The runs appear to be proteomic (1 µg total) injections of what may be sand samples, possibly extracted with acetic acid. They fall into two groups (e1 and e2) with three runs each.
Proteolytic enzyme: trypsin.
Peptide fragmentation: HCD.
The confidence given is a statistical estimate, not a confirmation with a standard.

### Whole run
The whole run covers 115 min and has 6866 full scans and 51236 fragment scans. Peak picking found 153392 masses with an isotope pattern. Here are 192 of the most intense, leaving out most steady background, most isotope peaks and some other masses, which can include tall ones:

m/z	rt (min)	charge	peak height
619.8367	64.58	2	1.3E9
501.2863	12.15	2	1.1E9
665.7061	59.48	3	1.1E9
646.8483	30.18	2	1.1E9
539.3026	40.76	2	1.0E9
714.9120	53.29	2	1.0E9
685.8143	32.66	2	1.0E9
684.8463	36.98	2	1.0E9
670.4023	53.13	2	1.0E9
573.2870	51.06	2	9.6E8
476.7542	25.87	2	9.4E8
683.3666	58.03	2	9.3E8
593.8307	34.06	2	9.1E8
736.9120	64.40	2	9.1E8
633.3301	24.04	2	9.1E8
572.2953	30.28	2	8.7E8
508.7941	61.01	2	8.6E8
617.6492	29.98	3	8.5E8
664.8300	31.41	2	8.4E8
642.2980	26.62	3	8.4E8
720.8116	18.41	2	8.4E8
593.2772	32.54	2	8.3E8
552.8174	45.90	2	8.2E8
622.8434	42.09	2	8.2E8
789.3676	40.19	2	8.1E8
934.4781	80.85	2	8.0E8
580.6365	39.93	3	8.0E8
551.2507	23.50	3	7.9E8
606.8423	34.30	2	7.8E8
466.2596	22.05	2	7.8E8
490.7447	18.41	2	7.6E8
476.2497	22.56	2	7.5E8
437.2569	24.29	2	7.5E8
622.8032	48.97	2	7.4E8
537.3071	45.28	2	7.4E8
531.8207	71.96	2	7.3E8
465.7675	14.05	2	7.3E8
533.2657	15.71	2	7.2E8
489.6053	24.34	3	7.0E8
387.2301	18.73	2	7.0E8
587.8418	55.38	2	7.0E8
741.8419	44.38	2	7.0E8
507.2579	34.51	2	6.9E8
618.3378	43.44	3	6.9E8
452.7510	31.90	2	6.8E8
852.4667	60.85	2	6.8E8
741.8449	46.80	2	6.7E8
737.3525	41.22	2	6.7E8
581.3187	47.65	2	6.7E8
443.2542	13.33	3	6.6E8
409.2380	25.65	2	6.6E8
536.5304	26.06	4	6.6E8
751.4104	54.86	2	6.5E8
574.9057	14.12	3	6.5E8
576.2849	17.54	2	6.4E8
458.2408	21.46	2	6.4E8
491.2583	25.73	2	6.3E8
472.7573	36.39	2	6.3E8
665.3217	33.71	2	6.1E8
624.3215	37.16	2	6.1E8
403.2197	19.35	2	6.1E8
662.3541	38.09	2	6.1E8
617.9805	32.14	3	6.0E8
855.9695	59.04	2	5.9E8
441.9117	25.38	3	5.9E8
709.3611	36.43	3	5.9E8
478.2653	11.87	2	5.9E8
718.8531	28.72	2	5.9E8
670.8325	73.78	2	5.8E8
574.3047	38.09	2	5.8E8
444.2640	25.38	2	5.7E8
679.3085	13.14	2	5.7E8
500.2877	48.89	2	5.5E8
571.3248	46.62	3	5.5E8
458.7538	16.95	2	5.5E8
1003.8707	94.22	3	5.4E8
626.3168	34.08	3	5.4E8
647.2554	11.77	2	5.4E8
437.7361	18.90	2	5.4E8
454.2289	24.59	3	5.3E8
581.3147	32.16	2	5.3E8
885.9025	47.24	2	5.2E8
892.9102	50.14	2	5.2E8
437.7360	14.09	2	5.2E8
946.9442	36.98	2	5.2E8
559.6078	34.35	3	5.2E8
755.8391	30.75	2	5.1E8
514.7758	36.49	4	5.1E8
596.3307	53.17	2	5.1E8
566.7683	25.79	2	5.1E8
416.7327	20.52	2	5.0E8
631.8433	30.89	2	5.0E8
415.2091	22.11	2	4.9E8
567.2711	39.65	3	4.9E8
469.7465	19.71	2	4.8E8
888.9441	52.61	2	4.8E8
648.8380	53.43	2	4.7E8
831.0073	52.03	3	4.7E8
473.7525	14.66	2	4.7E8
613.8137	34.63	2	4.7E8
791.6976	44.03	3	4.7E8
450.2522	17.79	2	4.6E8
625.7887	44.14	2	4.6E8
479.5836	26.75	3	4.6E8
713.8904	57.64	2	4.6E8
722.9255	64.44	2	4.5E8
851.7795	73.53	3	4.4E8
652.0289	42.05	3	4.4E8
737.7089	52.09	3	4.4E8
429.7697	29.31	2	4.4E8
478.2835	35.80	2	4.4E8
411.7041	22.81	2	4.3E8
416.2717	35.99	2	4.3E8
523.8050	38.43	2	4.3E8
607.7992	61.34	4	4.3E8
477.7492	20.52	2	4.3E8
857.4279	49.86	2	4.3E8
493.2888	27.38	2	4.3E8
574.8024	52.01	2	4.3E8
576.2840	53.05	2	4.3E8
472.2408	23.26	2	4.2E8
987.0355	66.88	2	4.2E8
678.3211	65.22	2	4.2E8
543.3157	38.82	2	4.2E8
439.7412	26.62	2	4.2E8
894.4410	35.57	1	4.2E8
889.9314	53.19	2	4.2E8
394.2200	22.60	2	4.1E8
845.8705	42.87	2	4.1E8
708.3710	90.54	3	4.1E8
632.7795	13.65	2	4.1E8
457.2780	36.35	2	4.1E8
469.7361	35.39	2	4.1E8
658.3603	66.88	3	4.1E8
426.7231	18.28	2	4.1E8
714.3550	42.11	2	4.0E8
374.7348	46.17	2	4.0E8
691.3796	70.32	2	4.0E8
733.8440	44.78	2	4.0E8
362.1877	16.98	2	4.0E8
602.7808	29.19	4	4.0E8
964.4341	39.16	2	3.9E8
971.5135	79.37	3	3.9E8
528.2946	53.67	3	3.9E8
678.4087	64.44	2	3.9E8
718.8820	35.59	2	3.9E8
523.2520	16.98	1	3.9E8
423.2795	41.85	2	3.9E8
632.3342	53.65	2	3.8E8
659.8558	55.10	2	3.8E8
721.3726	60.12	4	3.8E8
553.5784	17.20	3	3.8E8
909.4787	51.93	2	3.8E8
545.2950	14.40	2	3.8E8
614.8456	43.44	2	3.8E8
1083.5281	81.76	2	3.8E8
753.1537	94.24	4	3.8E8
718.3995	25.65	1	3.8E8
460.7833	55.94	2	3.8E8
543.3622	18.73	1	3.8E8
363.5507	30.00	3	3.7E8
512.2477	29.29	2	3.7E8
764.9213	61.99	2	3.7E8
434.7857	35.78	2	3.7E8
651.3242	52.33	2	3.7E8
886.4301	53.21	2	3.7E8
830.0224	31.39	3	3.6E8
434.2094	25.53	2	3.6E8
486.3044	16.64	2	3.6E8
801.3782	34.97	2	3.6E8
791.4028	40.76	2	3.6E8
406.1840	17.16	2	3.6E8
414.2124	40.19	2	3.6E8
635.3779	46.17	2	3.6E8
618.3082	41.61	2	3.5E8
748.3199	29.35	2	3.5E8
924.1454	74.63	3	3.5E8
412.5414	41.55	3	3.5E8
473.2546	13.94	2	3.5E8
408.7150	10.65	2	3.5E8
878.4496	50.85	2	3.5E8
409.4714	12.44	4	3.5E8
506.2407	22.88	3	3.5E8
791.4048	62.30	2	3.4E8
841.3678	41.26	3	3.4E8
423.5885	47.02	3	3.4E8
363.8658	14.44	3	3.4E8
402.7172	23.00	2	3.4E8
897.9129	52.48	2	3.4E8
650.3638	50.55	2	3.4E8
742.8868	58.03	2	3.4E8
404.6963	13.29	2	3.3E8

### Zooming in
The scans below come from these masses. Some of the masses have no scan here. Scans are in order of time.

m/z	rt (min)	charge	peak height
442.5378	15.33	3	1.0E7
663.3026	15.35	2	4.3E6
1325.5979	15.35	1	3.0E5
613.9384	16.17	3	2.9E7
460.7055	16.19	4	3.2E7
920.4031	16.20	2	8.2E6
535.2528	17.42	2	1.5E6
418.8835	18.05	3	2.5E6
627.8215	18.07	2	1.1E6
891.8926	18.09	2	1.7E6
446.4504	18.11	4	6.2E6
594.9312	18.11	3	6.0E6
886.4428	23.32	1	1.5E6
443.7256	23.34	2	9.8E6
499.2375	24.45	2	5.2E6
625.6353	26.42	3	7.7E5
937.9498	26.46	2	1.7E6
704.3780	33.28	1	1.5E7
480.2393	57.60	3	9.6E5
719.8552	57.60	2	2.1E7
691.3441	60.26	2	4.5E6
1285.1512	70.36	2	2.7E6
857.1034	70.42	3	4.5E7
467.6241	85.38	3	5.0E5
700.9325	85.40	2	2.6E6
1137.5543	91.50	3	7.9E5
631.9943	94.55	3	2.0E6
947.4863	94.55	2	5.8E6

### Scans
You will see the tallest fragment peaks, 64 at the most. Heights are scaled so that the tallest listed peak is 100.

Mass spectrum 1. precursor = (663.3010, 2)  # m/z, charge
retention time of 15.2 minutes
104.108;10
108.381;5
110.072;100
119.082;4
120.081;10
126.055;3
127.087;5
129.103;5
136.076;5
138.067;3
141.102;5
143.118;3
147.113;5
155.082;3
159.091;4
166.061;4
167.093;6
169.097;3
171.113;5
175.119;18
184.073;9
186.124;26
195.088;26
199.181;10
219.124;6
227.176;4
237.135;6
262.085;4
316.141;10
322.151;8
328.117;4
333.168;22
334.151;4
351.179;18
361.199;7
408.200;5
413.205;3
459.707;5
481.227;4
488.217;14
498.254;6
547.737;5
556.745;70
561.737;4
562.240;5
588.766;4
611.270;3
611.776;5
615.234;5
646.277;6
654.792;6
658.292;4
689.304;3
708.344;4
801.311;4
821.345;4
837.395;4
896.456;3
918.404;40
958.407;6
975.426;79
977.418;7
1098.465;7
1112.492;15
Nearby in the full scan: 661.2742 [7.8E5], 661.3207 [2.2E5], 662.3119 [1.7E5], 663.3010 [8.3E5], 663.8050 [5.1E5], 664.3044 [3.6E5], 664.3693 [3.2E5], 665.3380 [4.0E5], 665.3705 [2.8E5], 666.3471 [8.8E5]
Possible identities: {"NVHGPYC[+57.0215]HWR": "99%"}
Labelled peaks:
imm. H 110.072
y7 975.426
y8(2+) 556.745
y6 918.404
a2 186.124
int(HG) 195.088
b3-18 333.168
y1 175.119
b3 351.179
y8 1112.492
y7(2+) 488.217
y2 361.199
y7-17 958.407
prec-17(2+) 654.792
int(HG-28) 167.093
y3 498.254
int(VH) 237.135
imm. Y 136.076
b4 408.200
y6(2+) 459.707
int(GP-28) 127.087
y3-17 481.227
b3-17 334.151
y5 821.345
y4 658.292
imm. W 159.091
int(GP) 155.082

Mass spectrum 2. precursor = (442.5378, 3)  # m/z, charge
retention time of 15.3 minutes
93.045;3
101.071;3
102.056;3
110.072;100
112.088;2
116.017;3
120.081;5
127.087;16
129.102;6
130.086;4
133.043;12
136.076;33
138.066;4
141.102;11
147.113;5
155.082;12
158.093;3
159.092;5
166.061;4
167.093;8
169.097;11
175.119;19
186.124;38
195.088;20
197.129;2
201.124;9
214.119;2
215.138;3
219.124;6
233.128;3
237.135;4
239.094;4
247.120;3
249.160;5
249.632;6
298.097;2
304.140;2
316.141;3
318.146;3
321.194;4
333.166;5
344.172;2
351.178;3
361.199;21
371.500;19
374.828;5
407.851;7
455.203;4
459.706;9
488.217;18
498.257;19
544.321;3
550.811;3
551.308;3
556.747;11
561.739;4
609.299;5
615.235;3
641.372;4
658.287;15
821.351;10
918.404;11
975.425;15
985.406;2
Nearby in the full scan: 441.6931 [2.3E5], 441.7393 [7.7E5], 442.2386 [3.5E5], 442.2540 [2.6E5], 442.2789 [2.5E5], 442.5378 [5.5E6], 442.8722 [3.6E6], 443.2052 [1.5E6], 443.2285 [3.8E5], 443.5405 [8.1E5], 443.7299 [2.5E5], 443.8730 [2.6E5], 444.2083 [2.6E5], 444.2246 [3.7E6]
The same neutral mass as scan 1, in a different charge state and at about the same time. Recurring here: that scan's y3, y4, y5, y6, y6(2+), y7, y7(2+) and y8(2+).
Possible identities: {"NVHGPYC[+57.0215]HWR": "99%"}
Labelled peaks:
imm. H 110.072
a2 186.124
imm. Y 136.076
y2 361.199
int(HG) 195.088
y1 175.119
y3 498.257
y8(3+) 371.500
y7(2+) 488.217
int(GP-28) 127.087
y7 975.425
y4 658.287
int(GP) 155.082
imm. C(cam) 133.043
y8(2+) 556.747
y6 918.404
y5 821.351
y6(2+) 459.706
int(HG-28) 167.093
y3(2+) 249.632
b3-18 333.166
imm. W 159.092
int(HGPY) 455.203
int(VH) 237.135
b3 351.178
int(GPY) 318.146
y1-17 158.093
int(C[+57.0215]H) 298.097
y2-17 344.172
b2 214.119
imm. R-17 112.088

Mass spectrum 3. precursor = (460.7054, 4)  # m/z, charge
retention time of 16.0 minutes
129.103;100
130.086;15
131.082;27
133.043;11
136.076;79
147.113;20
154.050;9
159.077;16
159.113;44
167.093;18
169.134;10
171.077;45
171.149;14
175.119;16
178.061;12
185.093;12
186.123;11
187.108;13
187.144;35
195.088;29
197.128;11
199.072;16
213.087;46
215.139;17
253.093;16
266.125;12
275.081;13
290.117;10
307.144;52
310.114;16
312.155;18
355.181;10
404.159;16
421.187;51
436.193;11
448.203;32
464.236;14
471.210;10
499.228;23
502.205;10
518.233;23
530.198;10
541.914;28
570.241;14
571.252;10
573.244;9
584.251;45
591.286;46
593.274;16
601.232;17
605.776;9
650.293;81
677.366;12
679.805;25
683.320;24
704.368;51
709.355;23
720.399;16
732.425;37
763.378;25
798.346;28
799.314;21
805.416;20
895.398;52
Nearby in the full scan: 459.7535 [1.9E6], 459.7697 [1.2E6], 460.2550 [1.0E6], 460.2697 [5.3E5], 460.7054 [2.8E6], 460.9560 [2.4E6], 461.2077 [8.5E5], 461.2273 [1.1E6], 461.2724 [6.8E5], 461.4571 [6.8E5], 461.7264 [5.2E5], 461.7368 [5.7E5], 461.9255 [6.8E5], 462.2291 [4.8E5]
Possible identities: {"ESAGHDGYKPDVYNC[+57.0215]K": "99%"}
Labelled peaks:
y1-18 129.103
imm. Y 136.076
y2 307.144
y7 895.398
y3 421.187
y4 584.251
y7(2+) 448.203
y14(3+) 541.914
y6 798.346
y11(2+) 679.805
y5 683.320
y13(3+) 518.233
y12(3+) 499.228
y1 147.113
int(PDV) 312.155
int(GHD) 310.114
b2-18 199.072
y3-17 404.159
y1-17 130.086
b11-18(2+) 570.241
int(AGH) 266.125
imm. C(cam) 133.043
y2-17 290.117

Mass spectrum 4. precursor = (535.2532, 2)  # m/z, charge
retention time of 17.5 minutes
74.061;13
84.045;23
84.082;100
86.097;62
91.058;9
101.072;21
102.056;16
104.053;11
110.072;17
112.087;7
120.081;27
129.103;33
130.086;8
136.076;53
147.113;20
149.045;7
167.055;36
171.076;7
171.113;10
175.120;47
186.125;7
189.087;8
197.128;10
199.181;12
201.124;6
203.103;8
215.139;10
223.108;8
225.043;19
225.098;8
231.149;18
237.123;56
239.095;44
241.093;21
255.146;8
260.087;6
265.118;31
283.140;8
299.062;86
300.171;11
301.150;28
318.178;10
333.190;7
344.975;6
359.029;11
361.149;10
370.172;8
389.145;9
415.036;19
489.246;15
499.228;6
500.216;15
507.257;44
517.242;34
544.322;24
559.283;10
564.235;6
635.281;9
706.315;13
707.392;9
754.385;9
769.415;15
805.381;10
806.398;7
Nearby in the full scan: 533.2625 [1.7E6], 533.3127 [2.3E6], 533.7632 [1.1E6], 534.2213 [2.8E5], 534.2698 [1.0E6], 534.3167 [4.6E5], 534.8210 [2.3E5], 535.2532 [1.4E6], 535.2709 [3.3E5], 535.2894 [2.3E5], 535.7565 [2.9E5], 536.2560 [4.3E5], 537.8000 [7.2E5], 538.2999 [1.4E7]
Possible identities: {"TYVAAMDNGK": "99%"}
Labelled peaks:
imm. K-17 84.082
a2 237.123
imm. Y 136.076
y1-18 129.103
b2 265.118
y3-17 301.150
y1 147.113
y7 706.315
a1 74.061
imm. M 104.053
y3 318.178
y8 805.381
y6 635.281
int(AAMD) 389.145
y1-17 130.086
y2-18 186.125
y5 564.235

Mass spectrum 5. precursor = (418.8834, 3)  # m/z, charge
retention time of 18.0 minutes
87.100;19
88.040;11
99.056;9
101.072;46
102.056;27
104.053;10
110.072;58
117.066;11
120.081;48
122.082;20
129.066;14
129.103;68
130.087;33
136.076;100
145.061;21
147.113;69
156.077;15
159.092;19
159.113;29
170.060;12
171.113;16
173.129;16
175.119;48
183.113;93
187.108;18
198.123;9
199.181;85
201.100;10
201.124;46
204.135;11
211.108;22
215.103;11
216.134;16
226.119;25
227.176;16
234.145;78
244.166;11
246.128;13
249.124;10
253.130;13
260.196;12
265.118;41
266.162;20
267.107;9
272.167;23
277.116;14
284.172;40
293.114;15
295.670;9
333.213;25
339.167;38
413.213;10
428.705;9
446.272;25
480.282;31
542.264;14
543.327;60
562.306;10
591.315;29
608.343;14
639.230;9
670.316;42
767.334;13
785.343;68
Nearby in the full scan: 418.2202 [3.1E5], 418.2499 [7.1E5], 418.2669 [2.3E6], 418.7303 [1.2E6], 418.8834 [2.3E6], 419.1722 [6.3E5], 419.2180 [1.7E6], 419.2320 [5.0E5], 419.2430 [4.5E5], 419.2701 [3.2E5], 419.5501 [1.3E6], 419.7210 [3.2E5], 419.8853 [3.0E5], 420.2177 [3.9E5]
Possible identities: {"LLGSVDGAEEHK": "99%"}
Labelled peaks:
a2 199.181
y1 147.113
y1-18 129.103
y7 785.343
imm. H 110.072
y6 670.316
y2 284.172
y1-17 130.087
imm. E 102.056
y2-18 266.162
b2 227.176
y7-18 767.334
imm. D 88.040
y3 413.213

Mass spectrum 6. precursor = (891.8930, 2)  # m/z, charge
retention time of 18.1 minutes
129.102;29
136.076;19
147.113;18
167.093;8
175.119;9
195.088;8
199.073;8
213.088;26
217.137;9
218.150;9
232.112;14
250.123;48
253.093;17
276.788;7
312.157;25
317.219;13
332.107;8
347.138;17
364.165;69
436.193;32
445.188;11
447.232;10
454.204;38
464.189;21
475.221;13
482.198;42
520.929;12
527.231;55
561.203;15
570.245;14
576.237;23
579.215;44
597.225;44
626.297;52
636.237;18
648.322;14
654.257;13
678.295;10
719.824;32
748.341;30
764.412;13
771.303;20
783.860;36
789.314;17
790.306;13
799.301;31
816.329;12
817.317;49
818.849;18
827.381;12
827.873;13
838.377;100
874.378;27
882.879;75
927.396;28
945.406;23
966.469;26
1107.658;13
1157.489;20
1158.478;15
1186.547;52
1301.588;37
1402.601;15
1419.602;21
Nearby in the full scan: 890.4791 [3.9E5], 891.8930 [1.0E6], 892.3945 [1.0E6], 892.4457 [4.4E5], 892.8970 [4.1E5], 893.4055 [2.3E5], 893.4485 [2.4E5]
Relative to scan 3, the neutral mass is about 57.02 Da lighter. The peaks in common include that scan's y1. Moved by the same mass: that scan's y2 to 250.123, y3 to 364.165, y4 to 527.231, y5 to 626.297, y7 to 838.377.
Possible identities: {"ESAGHDGYKPDVYNCK": "99%"}
Labelled peaks:
y7 838.377
prec-18(2+) 882.879
y3 364.165
y4 527.231
y10 1186.547
y5 626.297
b8 817.317
y2 250.123
b6-18 579.215
b6 597.225
b5 482.198
a5 454.204
y11 1301.588
y14(2+) 783.860
y12(2+) 719.824
b8-18 799.301
y13(2+) 748.341
y1-18 129.102
b9-18 927.396
y8 966.469
int(PD) 213.088
int(PDV) 312.157
b9 945.406
b13 1419.602
b5-18 464.189
b11 1157.489
imm. Y 136.076
y1 147.113
b7-18 636.237
b15(2+) 818.849
y3-17 347.138
a8 789.314
int(HD) 253.093
b13-17 1402.601
b11-18(2+) 570.245
y2-18 232.112
y8-17(2+) 475.221
b7 654.257
y15(2+) 827.381
int(GH-28) 167.093
b2-18 199.073
int(GH) 195.088

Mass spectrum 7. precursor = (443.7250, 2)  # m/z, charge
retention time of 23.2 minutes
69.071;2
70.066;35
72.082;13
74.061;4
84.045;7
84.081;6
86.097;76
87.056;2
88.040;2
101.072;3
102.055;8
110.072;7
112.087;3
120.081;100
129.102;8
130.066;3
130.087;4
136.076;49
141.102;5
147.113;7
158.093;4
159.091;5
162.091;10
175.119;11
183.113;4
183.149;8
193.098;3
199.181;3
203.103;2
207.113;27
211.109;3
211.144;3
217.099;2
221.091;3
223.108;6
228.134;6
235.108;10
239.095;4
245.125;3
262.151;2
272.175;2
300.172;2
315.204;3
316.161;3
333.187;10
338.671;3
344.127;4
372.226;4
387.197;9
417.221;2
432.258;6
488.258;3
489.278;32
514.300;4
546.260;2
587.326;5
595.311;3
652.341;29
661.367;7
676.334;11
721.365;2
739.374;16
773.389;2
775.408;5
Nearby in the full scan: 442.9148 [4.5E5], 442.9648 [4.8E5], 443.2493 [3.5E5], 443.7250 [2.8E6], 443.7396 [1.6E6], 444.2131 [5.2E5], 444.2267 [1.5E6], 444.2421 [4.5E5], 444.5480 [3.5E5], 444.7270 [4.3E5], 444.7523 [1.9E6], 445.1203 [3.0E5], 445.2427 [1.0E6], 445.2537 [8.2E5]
Possible identities: {"FSYGVASR": "99%"}
Labelled peaks:
imm. F 120.081
imm. Y 136.076
y5 489.278
y6 652.341
a2 207.113
y7 739.374
imm. V 72.082
y1 175.119
b2 235.108
y3 333.187
int(GVA) 228.134
y4 432.258
y1-17 158.093
y3-17 316.161
int(YG) 221.091
y2-17 245.125
int(YG-28) 193.098
imm. R-17 112.087
b2-18 217.099
y7-18 721.365
y2 262.151

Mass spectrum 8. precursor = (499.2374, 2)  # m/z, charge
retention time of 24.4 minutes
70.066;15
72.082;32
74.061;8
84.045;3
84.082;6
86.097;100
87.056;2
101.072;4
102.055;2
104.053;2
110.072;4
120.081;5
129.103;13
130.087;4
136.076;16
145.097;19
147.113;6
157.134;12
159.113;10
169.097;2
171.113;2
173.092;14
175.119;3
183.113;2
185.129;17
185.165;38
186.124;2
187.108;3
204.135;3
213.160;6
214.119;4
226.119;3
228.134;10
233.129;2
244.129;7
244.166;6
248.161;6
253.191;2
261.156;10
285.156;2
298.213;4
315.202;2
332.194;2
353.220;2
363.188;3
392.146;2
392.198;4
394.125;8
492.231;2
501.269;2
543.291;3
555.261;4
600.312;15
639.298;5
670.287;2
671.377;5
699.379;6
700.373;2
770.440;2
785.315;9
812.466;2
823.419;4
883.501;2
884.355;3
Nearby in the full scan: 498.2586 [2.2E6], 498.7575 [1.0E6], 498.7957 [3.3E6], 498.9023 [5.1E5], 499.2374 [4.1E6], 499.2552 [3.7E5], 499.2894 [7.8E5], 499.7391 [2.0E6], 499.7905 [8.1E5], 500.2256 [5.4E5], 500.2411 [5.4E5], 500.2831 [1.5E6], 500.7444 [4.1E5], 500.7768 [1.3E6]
Possible identities: {"LVDDYMNK": "99%"}
Labelled peaks:
imm. L/I 86.097
a2 185.165
imm. V 72.082
imm. Y 136.076
y1-18 129.103
y2 261.156
y6 785.315
int(DDY) 394.125
y2-17 244.129
y1 147.113
imm. K-17 84.082
b2 213.160
y4 555.261
y3 392.198
y1-17 130.087
imm. M 104.053
y5 670.287
imm. N 87.056
Apparently also in the isolation window: LNVAVADAPK, charge 2, m/z 499.29; its peaks: b2 228.134, y2 244.166, y3 315.202, y5 501.269, y7 671.377, y8 770.440

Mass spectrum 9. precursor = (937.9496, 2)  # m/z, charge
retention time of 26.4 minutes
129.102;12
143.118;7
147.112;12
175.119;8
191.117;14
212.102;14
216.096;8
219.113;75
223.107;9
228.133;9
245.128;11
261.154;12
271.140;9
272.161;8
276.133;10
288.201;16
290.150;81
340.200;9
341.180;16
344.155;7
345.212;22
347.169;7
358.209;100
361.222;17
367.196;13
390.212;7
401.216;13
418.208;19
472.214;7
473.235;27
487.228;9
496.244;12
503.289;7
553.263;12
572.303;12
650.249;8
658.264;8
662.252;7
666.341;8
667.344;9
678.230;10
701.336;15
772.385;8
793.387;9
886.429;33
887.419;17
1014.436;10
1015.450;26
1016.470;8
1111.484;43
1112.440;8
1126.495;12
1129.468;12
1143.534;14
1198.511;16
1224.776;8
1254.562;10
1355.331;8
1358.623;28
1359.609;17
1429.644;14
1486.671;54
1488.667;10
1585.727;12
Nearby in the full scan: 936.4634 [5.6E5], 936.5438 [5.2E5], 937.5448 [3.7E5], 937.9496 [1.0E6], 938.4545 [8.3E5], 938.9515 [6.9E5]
Possible identities: {"FAAVGASQQEGGAEVDPNK": "99%"}
Labelled peaks:
y3 358.209
b3 290.150
b2 219.113
y15 1486.671
y9 886.429
y13 1358.623
y4 473.235
y10 1015.450
y3-17 341.180
y6 701.336
int(PN) 212.102
y14 1429.644
y11 1143.534
a2 191.117
y1-18 129.102
y5 572.303
y2 261.154
y1 147.112
y16 1585.727
y11-17 1126.495
y12-17 1254.562
int(AVG) 228.133
y16(2+) 793.387
y3-18 340.200
int(SQ) 216.096
y7 772.385
int(SQQ) 344.155

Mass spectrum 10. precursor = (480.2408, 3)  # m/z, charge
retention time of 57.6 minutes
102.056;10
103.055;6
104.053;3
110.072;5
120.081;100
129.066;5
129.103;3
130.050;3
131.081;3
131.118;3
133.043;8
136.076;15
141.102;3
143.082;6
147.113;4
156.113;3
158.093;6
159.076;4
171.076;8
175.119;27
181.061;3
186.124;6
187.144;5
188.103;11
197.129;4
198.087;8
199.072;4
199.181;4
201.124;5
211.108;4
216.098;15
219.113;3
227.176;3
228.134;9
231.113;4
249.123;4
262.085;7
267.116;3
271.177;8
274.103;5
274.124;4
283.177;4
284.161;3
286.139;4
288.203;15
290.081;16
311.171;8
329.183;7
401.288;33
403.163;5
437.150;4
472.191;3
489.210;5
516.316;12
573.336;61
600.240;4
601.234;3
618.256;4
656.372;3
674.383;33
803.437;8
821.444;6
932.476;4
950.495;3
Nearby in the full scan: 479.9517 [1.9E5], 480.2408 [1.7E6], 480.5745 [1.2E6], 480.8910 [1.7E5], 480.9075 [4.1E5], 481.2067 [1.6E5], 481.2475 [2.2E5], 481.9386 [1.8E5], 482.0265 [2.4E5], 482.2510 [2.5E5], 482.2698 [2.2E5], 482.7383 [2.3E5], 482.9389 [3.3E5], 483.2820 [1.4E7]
Possible identities: {"NTIC[+57.0215]EFTGDILR": "99%"}
Labelled peaks:
imm. F 120.081
y5 573.336
y6 674.383
y3 401.288
y1 175.119
int(C[+57.0215]E) 290.081
b2 216.098
y2 288.203
y4 516.316
a2 188.103
imm. E 102.056
b3-18 311.171
b2-18 198.087
y2-17 271.177
imm. C(cam) 133.043
y7-18 803.437
b3 329.183
int(C[+57.0215]E-28) 262.085
y1-17 158.093
b4 489.210
int(IC[+57.0215]E) 403.163
int(TGD) 274.103
int(IL-28) 199.181
int(C[+57.0215]EF) 437.150
b2-17 199.072
b5-18 600.240
int(TG) 159.076
y8-18 932.476
int(FT) 249.123
int(IC[+57.0215]) 274.124
int(FT-18) 231.113
b5 618.256
int(GDI) 286.139
int(IL) 227.176
b5-17 601.234
y8 950.495
b4-17 472.191
int(TG-28) 131.081
y6-18 656.372

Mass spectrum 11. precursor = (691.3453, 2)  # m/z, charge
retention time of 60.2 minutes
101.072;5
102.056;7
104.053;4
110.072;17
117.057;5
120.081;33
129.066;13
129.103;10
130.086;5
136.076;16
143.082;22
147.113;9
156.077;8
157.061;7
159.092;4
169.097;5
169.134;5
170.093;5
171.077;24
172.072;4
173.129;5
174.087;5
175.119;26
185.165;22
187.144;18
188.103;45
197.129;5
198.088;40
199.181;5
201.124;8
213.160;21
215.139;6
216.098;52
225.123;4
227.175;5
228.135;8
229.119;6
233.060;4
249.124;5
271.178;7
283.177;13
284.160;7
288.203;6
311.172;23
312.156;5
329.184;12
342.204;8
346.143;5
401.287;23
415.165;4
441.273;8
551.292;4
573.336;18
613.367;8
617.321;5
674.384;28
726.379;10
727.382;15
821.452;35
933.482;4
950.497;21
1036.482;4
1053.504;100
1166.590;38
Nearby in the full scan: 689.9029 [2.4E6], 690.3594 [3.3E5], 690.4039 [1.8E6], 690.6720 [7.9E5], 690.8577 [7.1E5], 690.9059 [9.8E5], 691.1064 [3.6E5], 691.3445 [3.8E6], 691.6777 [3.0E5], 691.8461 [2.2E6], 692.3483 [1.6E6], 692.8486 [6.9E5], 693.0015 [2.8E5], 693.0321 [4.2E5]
Relative to scan 10, this peptide measures about 57.02 Da lighter. Recurring here: scan 10's b2, b3, y1, y2, y3, y5, y6 and y8.
Possible identities: {"NTICEFTGDILR": "99%"}
Labelled peaks:
y9 1053.504
b2 216.098
a2 188.103
b2-18 198.088
y10 1166.590
y7 821.452
imm. F 120.081
y6 674.384
y1 175.119
b3-18 311.172
y3 401.287
y8 950.497
int(TI-28) 187.144
y5 573.336
b3 329.184
int(DI-28) 201.124
int(DIL) 342.204
imm. E 102.056
y2-17 271.178
int(TI) 215.139
y2 288.203
int(DI) 229.119
int(IL-28) 199.181
int(IL) 227.175
int(ICE) 346.143
int(TI-18) 197.129
b3-17 312.156
int(FT) 249.124
b4-17 415.165
int(CE) 233.060
y9-17 1036.482

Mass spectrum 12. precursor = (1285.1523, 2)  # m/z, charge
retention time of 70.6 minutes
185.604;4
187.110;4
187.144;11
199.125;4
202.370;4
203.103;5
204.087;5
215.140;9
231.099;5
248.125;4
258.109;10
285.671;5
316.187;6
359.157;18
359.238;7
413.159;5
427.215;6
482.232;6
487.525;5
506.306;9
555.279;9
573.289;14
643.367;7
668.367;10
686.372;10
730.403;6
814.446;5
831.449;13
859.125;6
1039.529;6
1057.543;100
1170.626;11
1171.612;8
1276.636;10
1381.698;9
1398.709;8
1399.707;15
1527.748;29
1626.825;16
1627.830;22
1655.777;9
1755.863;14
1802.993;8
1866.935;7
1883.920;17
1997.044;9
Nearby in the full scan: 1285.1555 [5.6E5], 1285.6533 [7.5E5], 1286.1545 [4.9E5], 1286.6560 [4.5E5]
Possible identities: {"TITEQIQEVENNIPETSHFLAR": "99%"}
Labelled peaks:
y9 1057.543
y13 1527.748
y14 M+1 1627.830
int(TEQ) 359.157
y16 1883.920
y14 1626.825
b5 573.289
y15 1755.863
y7 831.449
y10 1170.626
a2 187.144
prec-17(2+) 1276.636
int(EQ) 258.109
b6 686.372
b6-18 668.367
b5-18 555.279
b2 215.140
y12-17 1381.698
y4 506.306
y12 1398.709
y5 643.367
y3 359.238
b3 316.187
b4-18 427.215
y6 730.403
y9-18 1039.529
int(TE) 231.099
int(TE-28) 203.103

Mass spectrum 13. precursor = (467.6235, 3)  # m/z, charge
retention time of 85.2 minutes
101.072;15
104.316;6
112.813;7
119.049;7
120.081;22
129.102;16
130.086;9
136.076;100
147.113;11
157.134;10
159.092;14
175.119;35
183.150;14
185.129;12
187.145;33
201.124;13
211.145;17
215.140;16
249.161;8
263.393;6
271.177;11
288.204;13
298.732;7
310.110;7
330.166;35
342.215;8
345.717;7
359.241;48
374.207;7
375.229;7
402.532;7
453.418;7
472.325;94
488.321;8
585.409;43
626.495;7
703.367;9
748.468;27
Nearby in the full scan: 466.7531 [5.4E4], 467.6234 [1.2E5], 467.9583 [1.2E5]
Possible identities: {"TLDLPLYILAIR": "99%"}
Labelled peaks:
imm. Y 136.076
y4 472.325
y3 359.241
y5 585.409
b3 330.166
y1 175.119
a2 187.145
y6 748.468
int(LP) 211.145
b2 215.140
int(LP-28) 183.150
y2 288.204
int(LA) 185.129
y2-17 271.177
int(LA-28) 157.134
y3-17 342.215
int(PLY) 374.207

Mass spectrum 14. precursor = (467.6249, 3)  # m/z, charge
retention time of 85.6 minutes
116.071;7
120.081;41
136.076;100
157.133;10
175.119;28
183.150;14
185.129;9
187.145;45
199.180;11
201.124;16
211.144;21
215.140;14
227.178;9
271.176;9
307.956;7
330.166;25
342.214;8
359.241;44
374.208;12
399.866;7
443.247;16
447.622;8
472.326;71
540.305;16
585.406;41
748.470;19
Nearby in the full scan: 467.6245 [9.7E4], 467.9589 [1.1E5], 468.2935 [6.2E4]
Same precursor as scan 13 and at about the same time. Recurring here: scan 13's b2, b3, y1, y3, y4, y5 and y6.
Possible identities: {"TLDLPLYILAIR": "99%"}
Labelled peaks:
imm. Y 136.076
y4 472.326
a2 187.145
y3 359.241
y5 585.406
y1 175.119
b3 330.166
int(LP) 211.144
y6 748.470
b5 540.305
b4 443.247
int(LP-28) 183.150
b2 215.140
int(PLY) 374.208
int(IL-28) 199.180
int(LA-28) 157.133
int(LA) 185.129
int(IL) 227.178
y2-17 271.176
y3-17 342.214

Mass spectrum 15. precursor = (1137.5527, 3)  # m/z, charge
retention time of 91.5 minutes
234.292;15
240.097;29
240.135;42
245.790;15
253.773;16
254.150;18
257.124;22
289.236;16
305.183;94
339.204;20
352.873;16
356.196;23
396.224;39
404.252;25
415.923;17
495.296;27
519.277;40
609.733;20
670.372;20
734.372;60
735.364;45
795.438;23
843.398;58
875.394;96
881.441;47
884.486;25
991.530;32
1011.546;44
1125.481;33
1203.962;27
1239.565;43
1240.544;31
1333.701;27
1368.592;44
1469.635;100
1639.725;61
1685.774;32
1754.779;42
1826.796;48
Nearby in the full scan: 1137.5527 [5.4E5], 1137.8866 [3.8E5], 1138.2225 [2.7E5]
Possible identities: {"VLNNSEILGAVQQAFADGLTENDEFSQDVSAK with an M+1 precursor": "75%", "VLNNSEILGAVQQ[+0.9840]AFADGLTENDEFSQDVSAK": "5%", "something unlisted": "20%"}
Labelled peaks (best match):
y13 1469.635
y3 305.183
y15 1639.725
y7 734.372
y8 881.441
y12 1368.592
b10 1011.546
y11 1239.565
y16 1754.779
y5 519.277
y4 404.252
int(VQQ) 356.196
int(QQ) 257.124

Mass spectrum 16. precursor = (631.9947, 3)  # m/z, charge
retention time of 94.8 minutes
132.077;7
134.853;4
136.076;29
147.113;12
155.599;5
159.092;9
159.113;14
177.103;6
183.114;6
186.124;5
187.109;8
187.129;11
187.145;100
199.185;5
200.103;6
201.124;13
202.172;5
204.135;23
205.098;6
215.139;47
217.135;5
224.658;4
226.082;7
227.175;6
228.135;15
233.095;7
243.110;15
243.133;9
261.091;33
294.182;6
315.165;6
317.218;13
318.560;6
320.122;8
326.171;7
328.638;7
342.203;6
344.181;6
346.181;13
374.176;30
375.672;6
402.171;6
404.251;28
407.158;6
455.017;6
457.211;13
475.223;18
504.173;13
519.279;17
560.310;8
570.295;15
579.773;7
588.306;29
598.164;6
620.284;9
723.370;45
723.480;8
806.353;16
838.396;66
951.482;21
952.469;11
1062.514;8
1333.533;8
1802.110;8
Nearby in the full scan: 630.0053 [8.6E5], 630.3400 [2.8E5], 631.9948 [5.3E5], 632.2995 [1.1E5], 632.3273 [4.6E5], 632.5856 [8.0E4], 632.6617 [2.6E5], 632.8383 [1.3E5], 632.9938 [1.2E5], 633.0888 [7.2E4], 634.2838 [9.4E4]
Possible identities: {"TLMELLNQLDGFDSLGK": "99%"}
Labelled peaks:
a2 187.145
y8 838.396
b2 215.139
y7 723.370
int(ME) 261.091
int(LME) 374.176
b5 588.306
y4 404.251
y2 204.135
y9 951.482
b4 475.223
y5 519.279
b5-18 570.295
int(LN) 228.135
int(NQ) 243.110
y3(2+) 159.113
y3 317.218
int(SL) 201.124
b3 346.181
b4-18 457.211
y1 147.113
int(EL) 243.133
y10-17 1062.514
a5 560.310
y2-17 187.109
int(DGF) 320.122
int(ME-28) 233.095
int(GFDS) 407.158
int(GF) 205.098
int(LL) 227.175
int(GF-28) 177.103
int(SL-18) 183.114
y2-18 186.124

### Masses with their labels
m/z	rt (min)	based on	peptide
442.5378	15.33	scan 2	NVHGPYC[+57.0215]HWR
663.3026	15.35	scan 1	NVHGPYC[+57.0215]HWR
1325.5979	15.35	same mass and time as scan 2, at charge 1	NVHGPYC[+57.0215]HWR
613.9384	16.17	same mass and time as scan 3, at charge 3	ESAGHDGYKPDVYNC[+57.0215]K
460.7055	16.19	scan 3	ESAGHDGYKPDVYNC[+57.0215]K
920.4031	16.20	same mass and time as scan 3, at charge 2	ESAGHDGYKPDVYNC[+57.0215]K
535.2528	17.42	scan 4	TYVAAMDNGK
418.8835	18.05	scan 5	LLGSVDGAEEHK
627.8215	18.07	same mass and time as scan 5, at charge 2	LLGSVDGAEEHK
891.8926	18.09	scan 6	ESAGHDGYKPDVYNCK
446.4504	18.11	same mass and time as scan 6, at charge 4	ESAGHDGYKPDVYNCK
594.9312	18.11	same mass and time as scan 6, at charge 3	ESAGHDGYKPDVYNCK
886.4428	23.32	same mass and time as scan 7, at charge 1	FSYGVASR
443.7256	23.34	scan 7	FSYGVASR
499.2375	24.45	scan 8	LVDDYMNK
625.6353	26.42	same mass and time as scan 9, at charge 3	FAAVGASQQEGGAEVDPNK
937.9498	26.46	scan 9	FAAVGASQQEGGAEVDPNK
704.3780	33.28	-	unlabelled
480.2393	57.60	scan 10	NTIC[+57.0215]EFTGDILR
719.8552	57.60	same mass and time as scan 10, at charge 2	NTIC[+57.0215]EFTGDILR
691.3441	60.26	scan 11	NTICEFTGDILR
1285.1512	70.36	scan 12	TITEQIQEVENNIPETSHFLAR
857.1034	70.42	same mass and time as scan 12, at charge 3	TITEQIQEVENNIPETSHFLAR
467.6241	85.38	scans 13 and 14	TLDLPLYILAIR
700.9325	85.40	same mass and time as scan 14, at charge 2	TLDLPLYILAIR
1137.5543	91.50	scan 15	VLNNSEILGAVQQAFADGLTENDEFSQDVSAK with an M+1 precursor (uncertain)
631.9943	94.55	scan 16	TLMELLNQLDGFDSLGK
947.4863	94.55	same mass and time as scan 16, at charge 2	TLMELLNQLDGFDSLGK